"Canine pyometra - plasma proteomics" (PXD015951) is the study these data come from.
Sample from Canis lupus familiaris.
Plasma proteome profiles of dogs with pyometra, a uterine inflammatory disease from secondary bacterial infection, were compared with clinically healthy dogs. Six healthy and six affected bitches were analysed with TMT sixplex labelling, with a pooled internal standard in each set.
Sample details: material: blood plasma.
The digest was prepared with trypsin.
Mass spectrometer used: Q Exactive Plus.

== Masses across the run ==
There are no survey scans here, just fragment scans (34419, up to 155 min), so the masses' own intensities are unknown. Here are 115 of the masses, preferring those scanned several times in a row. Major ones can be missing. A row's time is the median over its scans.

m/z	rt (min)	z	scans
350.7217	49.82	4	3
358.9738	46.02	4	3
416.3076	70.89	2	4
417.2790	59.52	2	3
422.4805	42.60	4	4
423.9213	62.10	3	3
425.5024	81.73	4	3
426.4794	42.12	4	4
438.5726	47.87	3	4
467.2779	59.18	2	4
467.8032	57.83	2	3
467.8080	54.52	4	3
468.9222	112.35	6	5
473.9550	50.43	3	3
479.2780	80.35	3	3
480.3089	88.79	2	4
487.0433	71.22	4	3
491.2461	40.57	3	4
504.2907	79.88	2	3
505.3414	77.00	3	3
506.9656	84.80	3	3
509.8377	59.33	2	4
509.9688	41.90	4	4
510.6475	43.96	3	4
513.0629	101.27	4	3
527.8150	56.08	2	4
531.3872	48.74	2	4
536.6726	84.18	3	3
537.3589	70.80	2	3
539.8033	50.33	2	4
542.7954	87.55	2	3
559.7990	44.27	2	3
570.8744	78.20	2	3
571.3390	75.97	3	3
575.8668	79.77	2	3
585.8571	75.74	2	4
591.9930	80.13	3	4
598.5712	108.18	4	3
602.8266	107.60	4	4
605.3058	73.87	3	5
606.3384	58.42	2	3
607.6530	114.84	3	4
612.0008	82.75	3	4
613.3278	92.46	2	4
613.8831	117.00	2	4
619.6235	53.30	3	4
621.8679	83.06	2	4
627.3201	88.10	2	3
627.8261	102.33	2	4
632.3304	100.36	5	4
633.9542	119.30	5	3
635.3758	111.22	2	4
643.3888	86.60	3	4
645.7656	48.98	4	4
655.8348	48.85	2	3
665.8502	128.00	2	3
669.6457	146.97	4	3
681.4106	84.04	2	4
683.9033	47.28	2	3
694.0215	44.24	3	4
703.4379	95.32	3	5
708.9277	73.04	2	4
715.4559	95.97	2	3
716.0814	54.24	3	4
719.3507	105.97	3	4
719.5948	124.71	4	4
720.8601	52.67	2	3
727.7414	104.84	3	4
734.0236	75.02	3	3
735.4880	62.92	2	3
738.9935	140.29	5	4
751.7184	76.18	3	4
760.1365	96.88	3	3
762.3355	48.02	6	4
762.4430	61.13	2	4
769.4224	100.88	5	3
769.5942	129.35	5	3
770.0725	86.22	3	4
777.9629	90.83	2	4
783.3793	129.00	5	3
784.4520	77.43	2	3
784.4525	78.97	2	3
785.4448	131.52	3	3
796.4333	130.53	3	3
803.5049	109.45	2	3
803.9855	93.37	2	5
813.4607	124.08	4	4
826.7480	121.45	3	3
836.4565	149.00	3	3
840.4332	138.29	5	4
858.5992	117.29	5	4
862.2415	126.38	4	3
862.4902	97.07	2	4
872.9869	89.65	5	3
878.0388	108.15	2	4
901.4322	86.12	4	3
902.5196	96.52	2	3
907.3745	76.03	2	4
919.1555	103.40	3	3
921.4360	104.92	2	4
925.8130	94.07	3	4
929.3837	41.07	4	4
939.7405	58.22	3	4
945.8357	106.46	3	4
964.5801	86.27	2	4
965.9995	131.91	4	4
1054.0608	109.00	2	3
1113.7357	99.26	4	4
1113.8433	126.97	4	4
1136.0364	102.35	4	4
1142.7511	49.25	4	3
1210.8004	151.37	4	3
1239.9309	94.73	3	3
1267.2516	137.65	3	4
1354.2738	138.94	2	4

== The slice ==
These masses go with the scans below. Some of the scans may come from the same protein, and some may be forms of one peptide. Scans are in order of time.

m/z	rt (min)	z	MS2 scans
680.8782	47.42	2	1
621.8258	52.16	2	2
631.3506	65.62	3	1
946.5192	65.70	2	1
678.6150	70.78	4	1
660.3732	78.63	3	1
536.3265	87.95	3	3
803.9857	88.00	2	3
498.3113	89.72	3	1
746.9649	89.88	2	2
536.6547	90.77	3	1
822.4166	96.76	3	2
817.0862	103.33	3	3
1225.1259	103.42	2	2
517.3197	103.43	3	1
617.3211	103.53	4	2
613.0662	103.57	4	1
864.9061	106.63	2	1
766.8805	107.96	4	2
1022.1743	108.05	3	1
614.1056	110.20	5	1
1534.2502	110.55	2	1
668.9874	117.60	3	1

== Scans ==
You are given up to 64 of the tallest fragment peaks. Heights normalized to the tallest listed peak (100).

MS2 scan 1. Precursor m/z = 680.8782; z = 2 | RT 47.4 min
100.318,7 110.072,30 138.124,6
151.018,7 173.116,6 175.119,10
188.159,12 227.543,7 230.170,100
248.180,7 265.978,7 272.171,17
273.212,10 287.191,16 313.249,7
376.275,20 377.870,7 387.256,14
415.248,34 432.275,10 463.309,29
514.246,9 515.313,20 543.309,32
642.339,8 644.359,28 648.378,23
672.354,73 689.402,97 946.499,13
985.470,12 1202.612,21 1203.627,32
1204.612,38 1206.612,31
Assignment: [+229.1629]-GQQEPESK[+229.1629] (secure, 99%)
Protein: Ig-like domain-containing protein (A0A8I3P2N6)
Fragment matches:
cleaved tag	230.17
b1	287.19
y1	376.28
a2	387.26
b2	415.25
y2	463.31
a3	515.31
b3	543.31
a4	644.36
b4	672.35
y4	689.40
y6	946.50
b7	985.47

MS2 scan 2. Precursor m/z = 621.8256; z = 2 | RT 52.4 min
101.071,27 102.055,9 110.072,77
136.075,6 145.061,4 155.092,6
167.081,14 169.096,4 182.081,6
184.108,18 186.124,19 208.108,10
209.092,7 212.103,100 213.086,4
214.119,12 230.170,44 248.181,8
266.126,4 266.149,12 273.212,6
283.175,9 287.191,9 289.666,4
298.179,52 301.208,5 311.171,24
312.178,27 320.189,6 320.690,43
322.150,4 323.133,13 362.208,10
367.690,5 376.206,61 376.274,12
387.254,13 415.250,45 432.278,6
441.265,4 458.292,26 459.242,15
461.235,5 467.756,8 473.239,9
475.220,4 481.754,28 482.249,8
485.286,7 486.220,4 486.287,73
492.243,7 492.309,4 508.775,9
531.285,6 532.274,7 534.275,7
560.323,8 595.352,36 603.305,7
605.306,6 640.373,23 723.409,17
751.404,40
Assignment: [+229.1629]-GQAHQPNVY (secure, 98%)
Protein: Ig-like domain-containing protein (A0A8I3P2N6)
Fragment matches:
imm Q	101.07
imm H	110.07
imm Y	136.08
y1	182.08
cleaved tag	230.17
b1	287.19
int(PNV)	311.17
b4++	312.18
b5-NH3++	367.69
b5++	376.21
a2	387.25
b2	415.25
a3	458.29
b7-NH3++	473.24
y4-NH3	475.22
b7++	481.75
b3	486.29
y4	492.24
b8++	531.29
a5	723.41
b5	751.40

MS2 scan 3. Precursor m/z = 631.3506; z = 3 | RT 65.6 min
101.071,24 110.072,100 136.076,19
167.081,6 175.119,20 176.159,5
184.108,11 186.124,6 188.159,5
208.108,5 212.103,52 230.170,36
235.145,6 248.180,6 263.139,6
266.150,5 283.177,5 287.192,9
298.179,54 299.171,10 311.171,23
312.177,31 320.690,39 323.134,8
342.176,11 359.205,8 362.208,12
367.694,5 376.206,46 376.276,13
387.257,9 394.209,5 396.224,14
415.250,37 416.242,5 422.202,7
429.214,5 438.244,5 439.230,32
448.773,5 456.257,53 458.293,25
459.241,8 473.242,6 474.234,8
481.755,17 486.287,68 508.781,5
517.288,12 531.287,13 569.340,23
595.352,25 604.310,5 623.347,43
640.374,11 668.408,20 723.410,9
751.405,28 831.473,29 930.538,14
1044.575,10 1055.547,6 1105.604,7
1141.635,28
Relative to scan 2, this peptide measures about 649.39 Da heavier. Shared peaks include that scan's b1, b2, b3, b4++, b5, b5++, b7++ and b8++. Shifted by that mass: scan 2's y1 to 831.47 (y7 here), y4 to 1141.64 (y10 here).
Assignment: [+229.1629]-GQAHQPNVYVLPPSR (secure, 99%)
Protein: Ig-like domain-containing protein (A0A8I3P2N6)
Fragment matches:
imm Q	101.07
imm H	110.07
imm Y	136.08
y1	175.12
int(PN-CO)	184.11
int(PN)	212.10
cleaved tag	230.17
int(VY-CO)	235.15
int(VY)	263.14
b1	287.19
int(PNV)	311.17
b4++	312.18
y3-NH3	342.18
y3	359.21
int(VYV)	362.21
b5-NH3++	367.69
b5++	376.21
a2	387.26
b2	415.25
y7++	416.24
y4-H2O	438.24
y4-NH3	439.23
y4	456.26
a3	458.29
b7-NH3++	473.24
int(PNVY)	474.23
b7++	481.76
b3	486.29
b8++	531.29
y5	569.34
a4	595.35
b9-NH3++	604.31
b4	623.35
y6	668.41
a5	723.41
b5	751.41
y7	831.47
y8	930.54
y9	1044.58
y10	1141.64

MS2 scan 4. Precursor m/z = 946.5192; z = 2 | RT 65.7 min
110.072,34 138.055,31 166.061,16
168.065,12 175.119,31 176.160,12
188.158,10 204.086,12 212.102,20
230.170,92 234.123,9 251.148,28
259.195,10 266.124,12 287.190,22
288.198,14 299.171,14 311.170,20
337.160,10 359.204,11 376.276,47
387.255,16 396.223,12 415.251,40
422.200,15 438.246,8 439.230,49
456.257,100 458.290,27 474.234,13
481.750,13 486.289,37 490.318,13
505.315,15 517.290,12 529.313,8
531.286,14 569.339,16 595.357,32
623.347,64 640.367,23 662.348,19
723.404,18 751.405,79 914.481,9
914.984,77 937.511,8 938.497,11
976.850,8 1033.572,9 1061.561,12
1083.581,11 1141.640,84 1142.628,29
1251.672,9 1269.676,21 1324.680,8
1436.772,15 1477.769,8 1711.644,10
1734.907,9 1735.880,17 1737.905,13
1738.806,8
Same neutral mass as scan 3, in a different charge state and at about the same time. Recurring here: scan 3's b5, b7++, b8++, y1, y3, y4, y5 and y10.
Assignment: [+229.1629]-GQAHQPNVYVLPPSR (secure, 99%)
Protein: Ig-like domain-containing protein (A0A8I3P2N6)
Fragment matches:
imm H	110.07
y1	175.12
int(PN)	212.10
cleaved tag	230.17
a1	259.20
int(HQ)	266.12
b1	287.19
int(PNV)	311.17
int(QAH)	337.16
y3	359.20
a2	387.26
b2	415.25
y4-H2O	438.25
y4-NH3	439.23
y4	456.26
a3	458.29
int(PNVY)	474.23
b7++	481.75
b3	486.29
b8++	531.29
y5	569.34
b4	623.35
b10++	662.35
a5	723.40
b5	751.41
precursor-H2O++	937.51
a8	1033.57
b8	1061.56
y10	1141.64
y11-H2O	1251.67
y11	1269.68
b11	1436.77
y13	1477.77

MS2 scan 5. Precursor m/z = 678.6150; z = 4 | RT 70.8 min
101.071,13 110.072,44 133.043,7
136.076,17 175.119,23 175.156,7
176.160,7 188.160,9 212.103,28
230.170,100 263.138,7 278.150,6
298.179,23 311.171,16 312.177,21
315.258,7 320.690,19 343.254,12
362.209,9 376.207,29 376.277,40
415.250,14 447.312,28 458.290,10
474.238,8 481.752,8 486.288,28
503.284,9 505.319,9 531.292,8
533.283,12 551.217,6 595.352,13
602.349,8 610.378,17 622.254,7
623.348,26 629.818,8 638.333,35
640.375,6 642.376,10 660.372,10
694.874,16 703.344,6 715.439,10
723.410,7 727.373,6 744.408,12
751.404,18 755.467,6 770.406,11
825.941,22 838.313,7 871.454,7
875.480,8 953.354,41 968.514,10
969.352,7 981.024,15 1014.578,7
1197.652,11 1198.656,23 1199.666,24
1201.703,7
Relative to scan 3, the neutral mass is about 819.40 Da heavier. The peaks in common include scan 3's b2, b3, b4, b4++, b5, b5++, b7++ and b8++. Shifted by that mass, divided by the ion's charge: scan 3's y7++ to 825.94 (y12++ here).
Assignment: [+229.1629]-GQAHQPNVYVLPPSRDEMSK[+229.1629] (secure, 99%)
Protein: Ig-like domain-containing protein (A0A8I3P2N6)
Fragment matches:
imm Q	101.07
imm H	110.07
imm Y	136.08
cleaved tag	230.17
int(PNV)	311.17
b4++	312.18
int(VYV)	362.21
b5++	376.21
y1	376.28
b2	415.25
a3	458.29
int(PNVY)	474.24
b7++	481.75
b3	486.29
b8++	531.29
a4	595.35
b4	623.35
y9-NH3++	629.82
y9++	638.33
y10++	694.87
a5	723.41
y11++	744.41
b5	751.40
y12++	825.94
y13++	875.48
y15++	981.02

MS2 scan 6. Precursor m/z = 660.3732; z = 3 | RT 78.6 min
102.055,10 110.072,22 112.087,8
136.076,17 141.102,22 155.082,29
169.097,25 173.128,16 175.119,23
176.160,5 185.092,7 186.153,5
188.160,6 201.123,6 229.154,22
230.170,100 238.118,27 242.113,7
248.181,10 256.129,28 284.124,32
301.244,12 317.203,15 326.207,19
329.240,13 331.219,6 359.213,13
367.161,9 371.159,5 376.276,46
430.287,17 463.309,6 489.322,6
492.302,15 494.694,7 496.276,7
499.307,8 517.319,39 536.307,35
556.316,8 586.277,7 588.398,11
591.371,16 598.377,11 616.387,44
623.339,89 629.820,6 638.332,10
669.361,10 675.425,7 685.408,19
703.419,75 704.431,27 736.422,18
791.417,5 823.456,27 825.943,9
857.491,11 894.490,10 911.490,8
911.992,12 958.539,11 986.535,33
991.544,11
Compared with scan 5, this peptide measures about 732.33 Da lighter. Shared peaks include scan 5's y1, y9++ and y12++.
Assignment: [+229.1629]-VYVLPPSRDEMSK[+229.1629] (favoured, 70%) / other (outside chance, 30%)
Protein: Ig-like domain-containing protein (A0A8I3P2N6), if the peptide is right
Fragment matches:
imm E	102.06
imm R-NH3	112.09
imm Y	136.08
cleaved tag	230.17
a1	301.24
b1	329.24
y1	376.28
y2	463.31
b2	492.30
b3	591.37
y9-NH3++	629.82
y9++	638.33
y12++	825.94

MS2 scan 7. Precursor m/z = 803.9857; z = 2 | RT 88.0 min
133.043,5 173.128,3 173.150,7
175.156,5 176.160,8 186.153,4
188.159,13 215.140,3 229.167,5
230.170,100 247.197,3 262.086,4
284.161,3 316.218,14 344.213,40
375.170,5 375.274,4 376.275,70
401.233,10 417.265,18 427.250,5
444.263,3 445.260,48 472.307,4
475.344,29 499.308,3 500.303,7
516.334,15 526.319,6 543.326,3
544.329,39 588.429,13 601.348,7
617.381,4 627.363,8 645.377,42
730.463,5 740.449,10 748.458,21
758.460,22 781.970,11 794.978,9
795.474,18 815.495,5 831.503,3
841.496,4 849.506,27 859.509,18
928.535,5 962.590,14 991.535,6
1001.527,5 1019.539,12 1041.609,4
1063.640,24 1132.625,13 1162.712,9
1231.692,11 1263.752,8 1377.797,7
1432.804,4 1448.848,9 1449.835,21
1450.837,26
Assignment: [+229.1629]-NTVTLTC[+57.0215]LVK[+229.1629] (secure, 99%)
Protein: Ig-like domain-containing protein (A0A8I3P2N6)
Fragment matches:
imm C(cam)	133.04
int(TL)	215.14
cleaved tag	230.17
int(TC[+57.0215])	262.09
a1	316.22
b1	344.21
int(LTC[+57.0215])	375.17
y1	376.28
a2	417.27
b2-H2O	427.25
b2	445.26
y2	475.34
a3	516.33
b3-H2O	526.32
b3	544.33
y3	588.43
a4	617.38
b4-H2O	627.36
b4	645.38
a5	730.46
b5-H2O	740.45
y4	748.46
b5	758.46
precursor-H2O++	794.98
precursor-NH3++	795.47
y5-H2O	831.50
b6-H2O	841.50
y5	849.51
b6	859.51
y6	962.59
b7-H2O	1001.53
b7	1019.54
y7	1063.64
b8	1132.63
y8	1162.71
b9	1231.69
y9	1263.75

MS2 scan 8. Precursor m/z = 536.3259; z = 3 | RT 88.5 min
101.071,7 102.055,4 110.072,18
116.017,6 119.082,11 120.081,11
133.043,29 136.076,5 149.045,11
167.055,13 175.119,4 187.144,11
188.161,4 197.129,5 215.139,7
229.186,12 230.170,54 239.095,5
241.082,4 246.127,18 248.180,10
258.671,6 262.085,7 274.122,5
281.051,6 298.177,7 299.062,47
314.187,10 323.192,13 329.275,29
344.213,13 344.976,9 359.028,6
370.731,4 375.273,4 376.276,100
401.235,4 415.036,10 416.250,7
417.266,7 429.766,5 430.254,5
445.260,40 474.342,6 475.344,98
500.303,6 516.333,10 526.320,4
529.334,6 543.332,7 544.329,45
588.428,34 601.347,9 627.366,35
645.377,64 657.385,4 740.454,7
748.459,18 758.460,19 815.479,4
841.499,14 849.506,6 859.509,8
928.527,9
The same neutral mass as scan 7, at another charge and at about the same time. Recurring here: scan 7's b4, b5, b6, y1, y2, y3, y4 and y5.
Assignment: [+229.1629]-NTVTLTC[+57.0215]LVK[+229.1629] (secure, 99%)
Protein: Ig-like domain-containing protein (A0A8I3P2N6)
Fragment matches:
imm C(cam)	133.04
int(TL-CO)	187.14
int(TL-H2O)	197.13
int(TL)	215.14
cleaved tag	230.17
int(C[+57.0215]L-CO)	246.13
int(TC[+57.0215])	262.09
int(C[+57.0215]L)	274.12
b1	344.21
y1	376.28
y5-H2O++	416.25
a2	417.27
b2	445.26
y2	475.34
a3	516.33
b3-H2O	526.32
b3	544.33
y3	588.43
b4-H2O	627.37
b4	645.38
b5-H2O	740.45
y4	748.46
b5	758.46
b6-H2O	841.50
y5	849.51
b6	859.51

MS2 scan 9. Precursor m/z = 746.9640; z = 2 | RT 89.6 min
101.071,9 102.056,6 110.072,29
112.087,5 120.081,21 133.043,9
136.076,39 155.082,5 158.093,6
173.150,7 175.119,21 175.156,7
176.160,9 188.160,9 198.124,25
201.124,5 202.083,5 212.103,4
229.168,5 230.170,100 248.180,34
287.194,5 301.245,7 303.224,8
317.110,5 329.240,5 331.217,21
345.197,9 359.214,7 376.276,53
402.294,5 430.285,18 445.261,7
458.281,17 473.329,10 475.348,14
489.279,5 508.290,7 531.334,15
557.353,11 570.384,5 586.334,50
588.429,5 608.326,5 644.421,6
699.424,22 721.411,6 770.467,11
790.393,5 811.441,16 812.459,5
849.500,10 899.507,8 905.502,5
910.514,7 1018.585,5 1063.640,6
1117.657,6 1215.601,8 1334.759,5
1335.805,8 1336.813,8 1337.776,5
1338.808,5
Against scan 8, this peptide measures about 114.04 Da lighter. Recurring here: scan 8's y1, y2, y3 and y5. Shifted by that mass: scan 8's b2 to 331.22 (b1 here), b3 to 430.29 (b2 here), b4 to 531.33 (b3 here), b5 to 644.42 (b4 here).
Assignment: [+229.1629]-TVTLTC[+57.0215]LVK[+229.1629] (secure, 99%)
Protein: Ig-like domain-containing protein (A0A8I3P2N6)
Fragment matches:
imm C(cam)	133.04
cleaved tag	230.17
a1	303.22
b1	331.22
y1	376.28
a2	402.29
b2	430.29
y2	475.35
b3	531.33
y3	588.43
b4	644.42
y5	849.50
b6	905.50
b7	1018.59
y7	1063.64
b8	1117.66

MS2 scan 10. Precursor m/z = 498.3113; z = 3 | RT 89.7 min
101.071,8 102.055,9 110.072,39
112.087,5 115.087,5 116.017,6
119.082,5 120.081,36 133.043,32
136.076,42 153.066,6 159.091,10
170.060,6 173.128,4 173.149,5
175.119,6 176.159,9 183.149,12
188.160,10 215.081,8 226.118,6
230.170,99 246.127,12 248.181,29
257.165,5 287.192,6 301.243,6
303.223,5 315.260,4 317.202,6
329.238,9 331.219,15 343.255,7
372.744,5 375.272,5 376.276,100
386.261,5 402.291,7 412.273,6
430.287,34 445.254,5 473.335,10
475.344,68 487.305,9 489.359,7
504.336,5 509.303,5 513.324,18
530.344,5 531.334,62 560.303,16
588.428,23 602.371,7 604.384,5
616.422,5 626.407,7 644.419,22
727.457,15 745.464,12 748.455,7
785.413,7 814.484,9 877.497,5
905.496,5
The same neutral mass as scan 9, in a different charge state and at about the same time. The peaks in common include scan 9's b1, b2, b3, b4, b6, y1, y2 and y3.
Assignment: [+229.1629]-TVTLTC[+57.0215]LVK[+229.1629] (secure, 99%)
Protein: Ig-like domain-containing protein (A0A8I3P2N6)
Fragment matches:
imm C(cam)	133.04
cleaved tag	230.17
a1	303.22
b1	331.22
y1	376.28
a2	402.29
b2-H2O	412.27
b2	430.29
y2	475.34
b3-H2O	513.32
b3	531.33
y3	588.43
a4	616.42
b4-H2O	626.41
b4	644.42
b5-H2O	727.46
b5	745.46
y4	748.46
a6	877.50
b6	905.50

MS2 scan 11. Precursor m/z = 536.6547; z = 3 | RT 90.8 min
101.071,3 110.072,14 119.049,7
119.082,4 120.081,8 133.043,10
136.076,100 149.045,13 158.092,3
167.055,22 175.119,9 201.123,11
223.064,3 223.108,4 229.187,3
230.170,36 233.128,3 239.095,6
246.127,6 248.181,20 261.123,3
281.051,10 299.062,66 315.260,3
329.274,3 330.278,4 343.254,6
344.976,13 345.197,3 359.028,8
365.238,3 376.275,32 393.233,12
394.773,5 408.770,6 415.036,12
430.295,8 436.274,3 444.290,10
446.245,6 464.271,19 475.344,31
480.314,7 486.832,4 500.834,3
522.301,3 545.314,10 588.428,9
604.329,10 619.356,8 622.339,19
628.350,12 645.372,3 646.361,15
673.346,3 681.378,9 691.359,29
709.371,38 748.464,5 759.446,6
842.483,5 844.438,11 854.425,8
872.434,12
Compared with scan 7, the neutral mass is about 0.99 Da heavier. The peaks in common include scan 7's y1, y2, y3 and y4. Moved by the same mass: scan 7's b1 to 345.20, b2 to 446.25, b3 to 545.31, b4 to 646.36, b5 to 759.45.
Assignment: [+229.1629]-N[+0.9840]TVTLTC[+57.0215]LVK[+229.1629] (secure, 99%)
Protein: Ig-like domain-containing protein (A0A8I3P2N6)
Fragment matches:
imm C(cam)	133.04
cleaved tag	230.17
b1	345.20
y1	376.28
b2	446.25
y2	475.34
b3	545.31
y3	588.43
b4-H2O	628.35
b4	646.36
y4	748.46
b5	759.45
b6-H2O	842.48

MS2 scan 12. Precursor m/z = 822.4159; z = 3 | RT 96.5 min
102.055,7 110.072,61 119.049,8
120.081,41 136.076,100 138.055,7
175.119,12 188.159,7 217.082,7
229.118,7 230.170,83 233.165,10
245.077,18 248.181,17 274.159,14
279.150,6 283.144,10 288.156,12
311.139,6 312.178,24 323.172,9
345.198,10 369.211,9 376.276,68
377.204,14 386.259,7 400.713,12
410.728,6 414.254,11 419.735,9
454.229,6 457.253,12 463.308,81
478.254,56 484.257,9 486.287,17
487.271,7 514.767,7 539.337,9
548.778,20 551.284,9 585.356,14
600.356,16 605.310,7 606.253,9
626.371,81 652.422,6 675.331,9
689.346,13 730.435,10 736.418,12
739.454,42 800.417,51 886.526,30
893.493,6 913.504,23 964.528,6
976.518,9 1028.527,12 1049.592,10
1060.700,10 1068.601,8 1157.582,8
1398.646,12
Assignment: [+229.1629]-M[+15.9949]TPPQLDEDGSYFLYSK[+229.1629] (secure, 99%)
Protein: Ig-like domain-containing protein (A0A8I3P2N6)
Fragment matches:
imm E	102.06
imm F	120.08
imm Y	136.08
int(DE-CO)	217.08
int(LD)	229.12
cleaved tag	230.17
int(DE)	245.08
int(YF-CO)	283.14
int(YF)	311.14
int(PPQ)	323.17
y1	376.28
b1	377.20
b2-CH4SO	414.25
int(PQLD)	454.23
y2	463.31
b2	478.25
int(PPQLD)	551.28
y3	626.37
b5-CH4SO	736.42
y4	739.45
b5	800.42
y5	886.53
b6	913.50
b7-CH4SO	964.53
b7	1028.53
y6	1049.59
b8	1157.58
b11-H2O	1398.65

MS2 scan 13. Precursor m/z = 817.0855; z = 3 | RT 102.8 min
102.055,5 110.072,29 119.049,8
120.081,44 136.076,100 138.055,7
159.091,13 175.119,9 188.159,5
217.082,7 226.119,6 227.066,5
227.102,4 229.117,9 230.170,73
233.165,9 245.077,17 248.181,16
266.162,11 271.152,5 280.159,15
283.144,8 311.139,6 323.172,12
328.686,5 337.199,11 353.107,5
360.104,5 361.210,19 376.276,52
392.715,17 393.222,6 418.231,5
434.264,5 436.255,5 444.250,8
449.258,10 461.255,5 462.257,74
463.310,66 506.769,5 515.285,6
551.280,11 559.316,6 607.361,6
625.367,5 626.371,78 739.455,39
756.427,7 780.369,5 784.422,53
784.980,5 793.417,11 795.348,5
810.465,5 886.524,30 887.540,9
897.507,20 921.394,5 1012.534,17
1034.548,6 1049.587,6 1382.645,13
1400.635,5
Relative to scan 12, the neutral mass is about 15.99 Da lighter. The peaks in common include that scan's y1, y2, y3, y4, y5 and y6. Moved by the same mass: scan 12's b1 to 361.21, b2 to 462.26, b5 to 784.42, b6 to 897.51, b7 to 1012.53.
Assignment: [+229.1629]-MTPPQLDEDGSYFLYSK[+229.1629] (secure, 99%)
Protein: Ig-like domain-containing protein (A0A8I3P2N6)
Fragment matches:
imm E	102.06
imm F	120.08
imm Y	136.08
int(DE-CO)	217.08
int(PQ)	226.12
int(DE-H2O)	227.07
int(LD)	229.12
cleaved tag	230.17
int(DE)	245.08
int(YF-CO)	283.14
int(YF)	311.14
int(PPQ)	323.17
int(DED)	360.10
b1	361.21
y1	376.28
a2	434.26
int(PPQL)	436.26
b2-H2O	444.25
b2	462.26
y2	463.31
int(PPQLD)	551.28
b3	559.32
y3	626.37
y4	739.46
a5	756.43
b5	784.42
y5	886.52
b6	897.51
b7	1012.53
y6	1049.59
b11-H2O	1382.65

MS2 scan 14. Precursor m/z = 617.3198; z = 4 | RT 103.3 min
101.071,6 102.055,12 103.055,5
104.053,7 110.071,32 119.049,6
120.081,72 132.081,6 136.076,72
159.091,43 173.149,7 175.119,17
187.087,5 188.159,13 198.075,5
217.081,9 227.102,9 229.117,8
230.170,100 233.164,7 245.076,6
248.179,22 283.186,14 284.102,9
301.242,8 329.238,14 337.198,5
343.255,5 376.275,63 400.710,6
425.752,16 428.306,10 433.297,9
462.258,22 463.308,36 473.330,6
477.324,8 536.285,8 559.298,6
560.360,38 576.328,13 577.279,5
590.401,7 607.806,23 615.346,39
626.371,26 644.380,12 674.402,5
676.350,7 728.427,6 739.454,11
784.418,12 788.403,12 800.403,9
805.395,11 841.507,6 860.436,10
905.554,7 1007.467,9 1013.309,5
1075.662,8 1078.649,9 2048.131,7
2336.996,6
Assignment: [+229.1629]-MTP[+15.9949]PQLDEDGSYFLYSK[+229.1629] selected as M+1 (outside chance, 35%) / [+229.1629]-MTPP[+15.9949]QLDEDGSYFLYSK[+229.1629] selected as M+1 (outside chance, 35%) / [+229.1629]-M[+15.9949]TPPQLDEDGSYFLYSK[+229.1629] selected as M+1 (outside chance, 5%) / other (outside chance, 25%)
Protein: Ig-like domain-containing protein (A0A8I3P2N6), if the peptide is right
Fragment matches for the leading candidate:
imm Q	101.07
imm E	102.06
imm M	104.05
imm F	120.08
imm Y	136.08
cleaved tag	230.17
y1	376.28
b2	462.26
y2	463.31
y3	626.37
y4	739.45

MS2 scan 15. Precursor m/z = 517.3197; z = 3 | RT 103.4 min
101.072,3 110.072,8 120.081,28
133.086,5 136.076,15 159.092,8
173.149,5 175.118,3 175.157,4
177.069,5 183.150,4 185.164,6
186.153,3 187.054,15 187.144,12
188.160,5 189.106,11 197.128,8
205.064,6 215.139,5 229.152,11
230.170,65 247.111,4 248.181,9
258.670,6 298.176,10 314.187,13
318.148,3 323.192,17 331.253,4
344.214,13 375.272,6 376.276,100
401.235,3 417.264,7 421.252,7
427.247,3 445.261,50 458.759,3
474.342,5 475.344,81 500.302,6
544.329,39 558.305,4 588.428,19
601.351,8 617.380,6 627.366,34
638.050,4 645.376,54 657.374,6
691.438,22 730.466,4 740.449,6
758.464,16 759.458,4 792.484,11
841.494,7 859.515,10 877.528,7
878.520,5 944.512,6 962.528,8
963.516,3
Compared with scan 8, the neutral mass is about 57.02 Da lighter. Shared peaks include scan 8's b2, b3, b4, b5, b6, y1, y2 and y3. Moved by the same mass: that scan's y4 to 691.44, y5 to 792.48.
Assignment: [+229.1629]-NTVTLTCLVK[+229.1629] (secure, 99%)
Protein: Ig-like domain-containing protein (A0A8I3P2N6)
Fragment matches:
int(TC-CO)	177.07
int(TC-H2O)	187.05
int(TL-CO)	187.14
int(TL-H2O)	197.13
int(TC)	205.06
int(TL)	215.14
cleaved tag	230.17
int(LTC)	318.15
b1	344.21
y1	376.28
a2	417.26
b2-H2O	427.25
b2	445.26
y2	475.34
b3	544.33
y3	588.43
a4	617.38
b4-H2O	627.37
b4	645.38
y4	691.44
a5	730.47
b5-H2O	740.45
b5	758.46
y5	792.48
b6-H2O	841.49
b6	859.52
b7-H2O	944.51

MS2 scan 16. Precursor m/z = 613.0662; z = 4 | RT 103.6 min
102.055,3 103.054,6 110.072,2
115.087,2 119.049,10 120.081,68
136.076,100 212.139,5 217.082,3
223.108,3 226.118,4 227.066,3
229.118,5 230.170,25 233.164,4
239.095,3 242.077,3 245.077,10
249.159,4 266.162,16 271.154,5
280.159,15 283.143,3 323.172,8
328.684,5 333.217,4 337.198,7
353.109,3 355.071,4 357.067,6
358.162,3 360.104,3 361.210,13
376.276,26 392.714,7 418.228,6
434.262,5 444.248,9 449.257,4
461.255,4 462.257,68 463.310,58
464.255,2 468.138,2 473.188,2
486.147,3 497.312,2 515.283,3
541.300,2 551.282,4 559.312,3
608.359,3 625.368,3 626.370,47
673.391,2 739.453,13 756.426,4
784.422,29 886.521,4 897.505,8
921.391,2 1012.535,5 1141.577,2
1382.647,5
Same neutral mass as scan 13, at another charge. The peaks in common include that scan's b5, b6, b7, y1, y2, y3, y4 and y5.
Assignment: [+229.1629]-MTPPQLDEDGSYFLYSK[+229.1629] (secure, 99%)
Protein: Ig-like domain-containing protein (A0A8I3P2N6)
Fragment matches:
imm E	102.06
imm F	120.08
imm Y	136.08
int(DE-CO)	217.08
int(PQ)	226.12
int(DE-H2O)	227.07
int(LD)	229.12
cleaved tag	230.17
int(DE)	245.08
int(PPQ)	323.17
a1	333.22
int(LDE)	358.16
int(DED)	360.10
b1	361.21
y1	376.28
a2	434.26
b2-H2O	444.25
b2	462.26
y2	463.31
int(LDED)	473.19
b3-H2O	541.30
int(PPQLD)	551.28
b3	559.31
y3-H2O	608.36
y3	626.37
y4	739.45
a5	756.43
b5	784.42
y5	886.52
b6	897.51
b7	1012.54
b8	1141.58
b11-H2O	1382.65

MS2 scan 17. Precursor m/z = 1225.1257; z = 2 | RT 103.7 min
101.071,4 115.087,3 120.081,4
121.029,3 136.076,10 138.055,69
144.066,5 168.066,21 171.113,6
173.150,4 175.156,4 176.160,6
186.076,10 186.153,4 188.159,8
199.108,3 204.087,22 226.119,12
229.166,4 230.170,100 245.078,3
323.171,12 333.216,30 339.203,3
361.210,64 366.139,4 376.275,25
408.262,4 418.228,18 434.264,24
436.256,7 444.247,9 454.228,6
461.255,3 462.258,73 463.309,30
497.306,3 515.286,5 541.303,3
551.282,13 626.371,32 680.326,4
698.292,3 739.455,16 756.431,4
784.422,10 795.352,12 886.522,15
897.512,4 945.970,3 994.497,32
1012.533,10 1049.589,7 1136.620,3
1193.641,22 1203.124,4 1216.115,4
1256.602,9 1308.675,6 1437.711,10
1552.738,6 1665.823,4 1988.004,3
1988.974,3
The same neutral mass as scan 16, in a different charge state and at about the same time. Shared peaks include that scan's b5, b6, b7, y1, y2, y3, y4 and y5.
Assignment: [+229.1629]-MTPPQLDEDGSYFLYSK[+229.1629] (secure, 99%)
Protein: Ig-like domain-containing protein (A0A8I3P2N6)
Fragment matches:
imm Q	101.07
imm F	120.08
imm Y	136.08
int(TP-CO)	171.11
int(TP)	199.11
int(PQ)	226.12
cleaved tag	230.17
int(DE)	245.08
int(PPQ)	323.17
a1	333.22
int(PQL)	339.20
b1	361.21
y1	376.28
a2	434.26
int(PPQL)	436.26
b2-H2O	444.25
int(PQLD)	454.23
b2	462.26
y2	463.31
b3-H2O	541.30
int(PPQLD)	551.28
y3	626.37
int(PPQLDE)	680.33
y4	739.46
a5	756.43
b5	784.42
y5	886.52
b6	897.51
y14++	945.97
y15++	994.50
b7	1012.53
y6	1049.59
y7	1136.62
y8	1193.64
precursor-H2O++	1216.12
b9	1256.60
y9	1308.68
y10	1437.71
y11	1552.74
y12	1665.82

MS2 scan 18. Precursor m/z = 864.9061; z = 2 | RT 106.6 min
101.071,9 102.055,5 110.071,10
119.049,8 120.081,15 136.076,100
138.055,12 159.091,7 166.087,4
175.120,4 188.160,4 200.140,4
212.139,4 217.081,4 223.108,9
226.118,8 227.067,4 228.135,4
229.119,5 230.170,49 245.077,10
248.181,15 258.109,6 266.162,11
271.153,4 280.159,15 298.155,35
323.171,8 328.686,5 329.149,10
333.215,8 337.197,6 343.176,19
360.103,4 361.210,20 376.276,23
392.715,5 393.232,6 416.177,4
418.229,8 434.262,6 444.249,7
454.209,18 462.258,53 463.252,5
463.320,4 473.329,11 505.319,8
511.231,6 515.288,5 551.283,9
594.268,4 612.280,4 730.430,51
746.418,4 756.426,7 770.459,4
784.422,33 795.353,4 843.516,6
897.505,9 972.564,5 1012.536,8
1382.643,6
Compared with scan 13, the neutral mass is about 720.44 Da lighter. Shared peaks include that scan's b1, b2, b5, b6 and b7. Moved by the same mass: scan 13's y5 to 166.09 (y1 here), y6 to 329.15 (y2 here).
Assignment: [+229.1629]-MTPPQLDEDGSYF (secure, 99%)
Protein: Ig-like domain-containing protein (A0A8I3P2N6)
Fragment matches:
imm Q	101.07
imm E	102.06
imm F	120.08
imm Y	136.08
y1	166.09
cleaved tag	230.17
int(PPQ)	323.17
y2	329.15
a1	333.22
int(DED)	360.10
b1	361.21
y3	416.18
a2	434.26
b2-H2O	444.25
b2	462.26
int(PPQLD)	551.28
a5	756.43
b5	784.42
b6	897.51
b7	1012.54
b11-H2O	1382.64

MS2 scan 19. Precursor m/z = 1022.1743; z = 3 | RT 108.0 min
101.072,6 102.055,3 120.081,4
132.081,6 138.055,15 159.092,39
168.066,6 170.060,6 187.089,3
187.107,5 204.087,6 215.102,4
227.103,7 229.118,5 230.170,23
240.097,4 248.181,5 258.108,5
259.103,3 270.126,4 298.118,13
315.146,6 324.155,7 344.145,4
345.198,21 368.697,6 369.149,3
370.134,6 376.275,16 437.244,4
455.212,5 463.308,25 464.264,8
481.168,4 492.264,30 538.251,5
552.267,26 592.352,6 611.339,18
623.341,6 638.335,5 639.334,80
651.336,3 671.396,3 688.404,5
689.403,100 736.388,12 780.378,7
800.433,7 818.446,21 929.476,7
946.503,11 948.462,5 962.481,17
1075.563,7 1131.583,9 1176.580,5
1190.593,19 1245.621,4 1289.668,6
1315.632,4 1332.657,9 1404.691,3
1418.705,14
Against scan 1, the neutral mass is about 1703.76 Da heavier. The peaks in common include scan 1's y1, y2, y4 and y6.
Assignment: [+229.1629]-DFFPPEIDVEWQSNGQQEPESK[+229.1629] (secure, 99%)
Protein: Ig-like domain-containing protein (A0A8I3P2N6)
Fragment matches:
imm Q	101.07
imm E	102.06
imm F	120.08
imm W	159.09
int(DV-CO)	187.11
int(DV)	215.10
int(PE)	227.10
int(ID)	229.12
cleaved tag	230.17
int(QE-H2O)	240.10
int(QE)	258.11
int(SNG)	259.10
int(WQ)	315.15
int(PPE)	324.16
int(DVE)	344.15
b1	345.20
y1	376.28
int(PEID)	455.21
y2	463.31
b2	492.26
int(PPEID)	552.27
y3	592.35
a3	611.34
b3	639.33
int(PPEIDV)	651.34
y4-H2O	671.40
y4	689.40
b4	736.39
y5-H2O	800.43
y5	818.45
y6-NH3	929.48
y6	946.50
b6	962.48
b7	1075.56
y8	1131.58
b8	1190.59
y9	1245.62
b9	1289.67
y10-NH3	1315.63
y10	1332.66
b10	1418.71

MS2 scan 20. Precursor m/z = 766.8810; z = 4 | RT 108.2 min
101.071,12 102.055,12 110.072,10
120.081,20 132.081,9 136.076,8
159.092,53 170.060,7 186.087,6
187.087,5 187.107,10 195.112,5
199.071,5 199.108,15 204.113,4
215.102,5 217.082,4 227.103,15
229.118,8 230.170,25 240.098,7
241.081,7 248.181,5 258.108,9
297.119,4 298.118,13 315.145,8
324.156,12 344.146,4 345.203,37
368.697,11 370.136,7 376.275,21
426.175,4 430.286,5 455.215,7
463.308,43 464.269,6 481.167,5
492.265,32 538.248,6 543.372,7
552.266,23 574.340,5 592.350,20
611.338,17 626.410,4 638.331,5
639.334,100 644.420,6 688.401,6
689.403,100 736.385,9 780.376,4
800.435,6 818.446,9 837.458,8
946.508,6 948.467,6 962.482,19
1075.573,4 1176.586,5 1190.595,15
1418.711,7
Same neutral mass as scan 19, at another charge and at about the same time. Shared peaks include that scan's b8, b10, y1, y2, y3, y4, y5 and y6.
Assignment: [+229.1629]-DFFPPEIDVEWQSNGQQEPESK[+229.1629] (secure, 99%)
Protein: Ig-like domain-containing protein (A0A8I3P2N6)
Fragment matches:
imm Q	101.07
imm E	102.06
imm F	120.08
imm W	159.09
int(GQ)	186.09
int(DV-CO)	187.11
int(PP)	195.11
int(ES-H2O)	199.07
int(PE-CO)	199.11
int(DV)	215.10
int(ES)	217.08
int(PE)	227.10
int(ID)	229.12
cleaved tag	230.17
int(QE-H2O)	240.10
int(QE)	258.11
int(WQ)	315.15
int(PPE)	324.16
int(DVE)	344.15
y1	376.28
int(PEID)	455.22
y2	463.31
a2	464.27
b2	492.27
int(PPEID)	552.27
y3-H2O	574.34
y3	592.35
a3	611.34
b3	639.33
y4	689.40
b4	736.39
y5-H2O	800.44
y5	818.45
y6	946.51
b6	962.48
b7	1075.57
b8	1190.60
b10	1418.71

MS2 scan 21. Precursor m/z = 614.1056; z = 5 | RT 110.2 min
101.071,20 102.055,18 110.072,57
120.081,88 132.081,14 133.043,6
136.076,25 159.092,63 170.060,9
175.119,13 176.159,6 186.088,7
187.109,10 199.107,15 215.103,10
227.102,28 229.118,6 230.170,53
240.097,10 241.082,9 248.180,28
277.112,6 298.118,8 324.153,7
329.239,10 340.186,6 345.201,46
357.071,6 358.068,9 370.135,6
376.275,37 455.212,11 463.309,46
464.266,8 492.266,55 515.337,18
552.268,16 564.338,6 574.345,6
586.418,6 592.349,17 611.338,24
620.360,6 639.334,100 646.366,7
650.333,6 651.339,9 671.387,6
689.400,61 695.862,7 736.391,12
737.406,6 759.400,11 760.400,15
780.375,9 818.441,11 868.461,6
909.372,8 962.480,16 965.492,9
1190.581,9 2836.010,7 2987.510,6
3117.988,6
Assignment: [+229.1629]-DFFPPEIDVEWQSNGQQEPESK[+229.1629] selected as M+2 (uncertain, 50%) / [+229.1629]-DFFPPEIDVEWQSN[+0.9840]GQQEPESK[+229.1629] selected as M+1 (uncertain, 40%)
Protein: Ig-like domain-containing protein (A0A8I3P2N6)
Fragment matches for the leading candidate:
imm Q	101.07
imm E	102.06
imm F	120.08
imm W	159.09
int(GQ)	186.09
int(DV-CO)	187.11
int(PE-CO)	199.11
int(DV)	215.10
int(PE)	227.10
int(ID)	229.12
cleaved tag	230.17
int(PPE)	324.15
int(PEI)	340.19
b1	345.20
y1	376.28
int(PEID)	455.21
y2	463.31
a2	464.27
b2	492.27
int(PPEID)	552.27
y3-H2O	574.35
y3	592.35
a3	611.34
b3	639.33
y4-H2O	671.39
y4	689.40
b4	736.39
y5	818.44
b6	962.48
b8	1190.58

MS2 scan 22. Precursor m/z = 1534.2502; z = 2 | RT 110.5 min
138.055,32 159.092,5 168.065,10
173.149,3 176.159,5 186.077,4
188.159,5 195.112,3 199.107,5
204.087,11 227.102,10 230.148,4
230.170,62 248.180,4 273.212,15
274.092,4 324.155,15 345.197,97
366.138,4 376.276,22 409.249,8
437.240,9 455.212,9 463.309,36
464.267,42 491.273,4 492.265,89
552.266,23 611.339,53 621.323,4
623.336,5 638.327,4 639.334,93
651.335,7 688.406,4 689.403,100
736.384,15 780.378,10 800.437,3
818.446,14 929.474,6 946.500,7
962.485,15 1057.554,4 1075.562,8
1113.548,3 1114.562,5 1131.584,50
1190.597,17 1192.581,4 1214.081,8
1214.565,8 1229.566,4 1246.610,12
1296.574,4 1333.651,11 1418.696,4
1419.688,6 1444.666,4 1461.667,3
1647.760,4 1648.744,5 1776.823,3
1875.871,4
Assignment: [+229.1629]-DFFPPEIDVEWQSN[+0.9840]GQQEPESK[+229.1629] selected as M+2 (probable, 90%)
Protein: Ig-like domain-containing protein (A0A8I3P2N6)
Fragment matches:
imm W	159.09
int(PP)	195.11
int(PE-CO)	199.11
int(PE)	227.10
cleaved tag	230.17
int(PPE)	324.16
b1	345.20
y1	376.28
int(PPEI)	437.24
int(PEID)	455.21
y2	463.31
a2	464.27
b2	492.27
int(PPEID)	552.27
a3	611.34
b3-H2O	621.32
b3	639.33
int(PPEIDV)	651.34
y4	689.40
b4	736.38
y5-H2O	800.44
y5	818.45
y6-NH3	929.47
y6	946.50
b6	962.49
b7-H2O	1057.55
b7	1075.56
y8-NH3	1114.56
y8	1131.58
b8	1190.60
y19++	1214.08
y9	1246.61
y10	1333.65
b10	1418.70
b10 isotope	1419.69
y11-NH3	1444.67
y12	1647.76
y13	1776.82
y14	1875.87

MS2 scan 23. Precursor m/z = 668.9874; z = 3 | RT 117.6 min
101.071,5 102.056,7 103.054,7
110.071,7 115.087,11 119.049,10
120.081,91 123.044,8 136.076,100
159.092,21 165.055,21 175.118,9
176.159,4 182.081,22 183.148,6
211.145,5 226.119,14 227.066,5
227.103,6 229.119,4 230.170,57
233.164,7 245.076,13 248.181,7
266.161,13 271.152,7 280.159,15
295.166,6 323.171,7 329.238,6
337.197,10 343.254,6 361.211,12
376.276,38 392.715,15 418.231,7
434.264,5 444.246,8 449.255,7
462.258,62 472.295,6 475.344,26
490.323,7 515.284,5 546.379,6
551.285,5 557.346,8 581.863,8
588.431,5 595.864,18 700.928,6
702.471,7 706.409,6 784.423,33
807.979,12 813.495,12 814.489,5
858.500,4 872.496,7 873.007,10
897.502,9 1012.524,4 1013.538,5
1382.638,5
Compared with scan 18, the neutral mass is about 276.14 Da heavier. Recurring here: scan 18's b1, b2, b5 and b6.
Assignment: [+229.1629]-MTPPQLDEDGSYFLY (secure, 99%)
Protein: Ig-like domain-containing protein (A0A8I3P2N6)
Fragment matches:
imm Q	101.07
imm E	102.06
imm F	120.08
imm Y	136.08
y1	182.08
int(PQ)	226.12
int(DE-H2O)	227.07
int(LD)	229.12
cleaved tag	230.17
int(DE)	245.08
y2	295.17
int(PPQ)	323.17
b1	361.21
a2	434.26
b2-H2O	444.25
b2	462.26
int(PPQLD)	551.29
b5	784.42
b6	897.50
b11-H2O	1382.64

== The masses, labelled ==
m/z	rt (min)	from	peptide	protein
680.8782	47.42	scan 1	[+229.1629]-GQQEPESK[+229.1629]	Ig-like domain-containing protein (A0A8I3P2N6)
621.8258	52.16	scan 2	[+229.1629]-GQAHQPNVY	Ig-like domain-containing protein (A0A8I3P2N6)
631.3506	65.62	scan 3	[+229.1629]-GQAHQPNVYVLPPSR	Ig-like domain-containing protein (A0A8I3P2N6)
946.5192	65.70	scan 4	[+229.1629]-GQAHQPNVYVLPPSR	Ig-like domain-containing protein (A0A8I3P2N6)
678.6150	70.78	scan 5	[+229.1629]-GQAHQPNVYVLPPSRDEMSK[+229.1629]	Ig-like domain-containing protein (A0A8I3P2N6)
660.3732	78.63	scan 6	[+229.1629]-VYVLPPSRDEMSK[+229.1629] (uncertain)	Ig-like domain-containing protein (A0A8I3P2N6), if the peptide is right
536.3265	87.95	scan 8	[+229.1629]-NTVTLTC[+57.0215]LVK[+229.1629]	Ig-like domain-containing protein (A0A8I3P2N6)
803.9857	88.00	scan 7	[+229.1629]-NTVTLTC[+57.0215]LVK[+229.1629]	Ig-like domain-containing protein (A0A8I3P2N6)
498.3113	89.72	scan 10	[+229.1629]-TVTLTC[+57.0215]LVK[+229.1629]	Ig-like domain-containing protein (A0A8I3P2N6)
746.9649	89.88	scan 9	[+229.1629]-TVTLTC[+57.0215]LVK[+229.1629]	Ig-like domain-containing protein (A0A8I3P2N6)
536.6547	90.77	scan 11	[+229.1629]-N[+0.9840]TVTLTC[+57.0215]LVK[+229.1629]	Ig-like domain-containing protein (A0A8I3P2N6)
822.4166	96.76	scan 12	[+229.1629]-M[+15.9949]TPPQLDEDGSYFLYSK[+229.1629]	Ig-like domain-containing protein (A0A8I3P2N6)
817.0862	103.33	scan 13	[+229.1629]-MTPPQLDEDGSYFLYSK[+229.1629]	Ig-like domain-containing protein (A0A8I3P2N6)
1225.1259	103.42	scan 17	[+229.1629]-MTPPQLDEDGSYFLYSK[+229.1629]	Ig-like domain-containing protein (A0A8I3P2N6)
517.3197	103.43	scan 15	[+229.1629]-NTVTLTCLVK[+229.1629]	Ig-like domain-containing protein (A0A8I3P2N6)
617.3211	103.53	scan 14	[+229.1629]-MTP[+15.9949]PQLDEDGSYFLYSK[+229.1629] selected as M+1 (only a guess)	Ig-like domain-containing protein (A0A8I3P2N6), if the peptide is right
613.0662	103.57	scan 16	[+229.1629]-MTPPQLDEDGSYFLYSK[+229.1629]	Ig-like domain-containing protein (A0A8I3P2N6)
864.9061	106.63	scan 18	[+229.1629]-MTPPQLDEDGSYF	Ig-like domain-containing protein (A0A8I3P2N6)
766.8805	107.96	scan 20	[+229.1629]-DFFPPEIDVEWQSNGQQEPESK[+229.1629]	Ig-like domain-containing protein (A0A8I3P2N6)
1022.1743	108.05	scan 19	[+229.1629]-DFFPPEIDVEWQSNGQQEPESK[+229.1629]	Ig-like domain-containing protein (A0A8I3P2N6)
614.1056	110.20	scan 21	[+229.1629]-DFFPPEIDVEWQSNGQQEPESK[+229.1629] selected as M+2 (uncertain)	Ig-like domain-containing protein (A0A8I3P2N6)
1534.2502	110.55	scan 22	[+229.1629]-DFFPPEIDVEWQSN[+0.9840]GQQEPESK[+229.1629] selected as M+2	Ig-like domain-containing protein (A0A8I3P2N6)
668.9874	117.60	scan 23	[+229.1629]-MTPPQLDEDGSYFLY	Ig-like domain-containing protein (A0A8I3P2N6)

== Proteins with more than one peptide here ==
- Scans 1, 2, 3, 4, 5, 7, 8, 9, 10, 11, 12, 13, 15, 16, 17, 18, 19, 20, 21, 22 and 23: 10 peptides of Ig-like domain-containing protein (A0A8I3P2N6). These scans cover residues 364-415 and 418-434 of its 472 residues. Scans 6 and 14 may belong here too.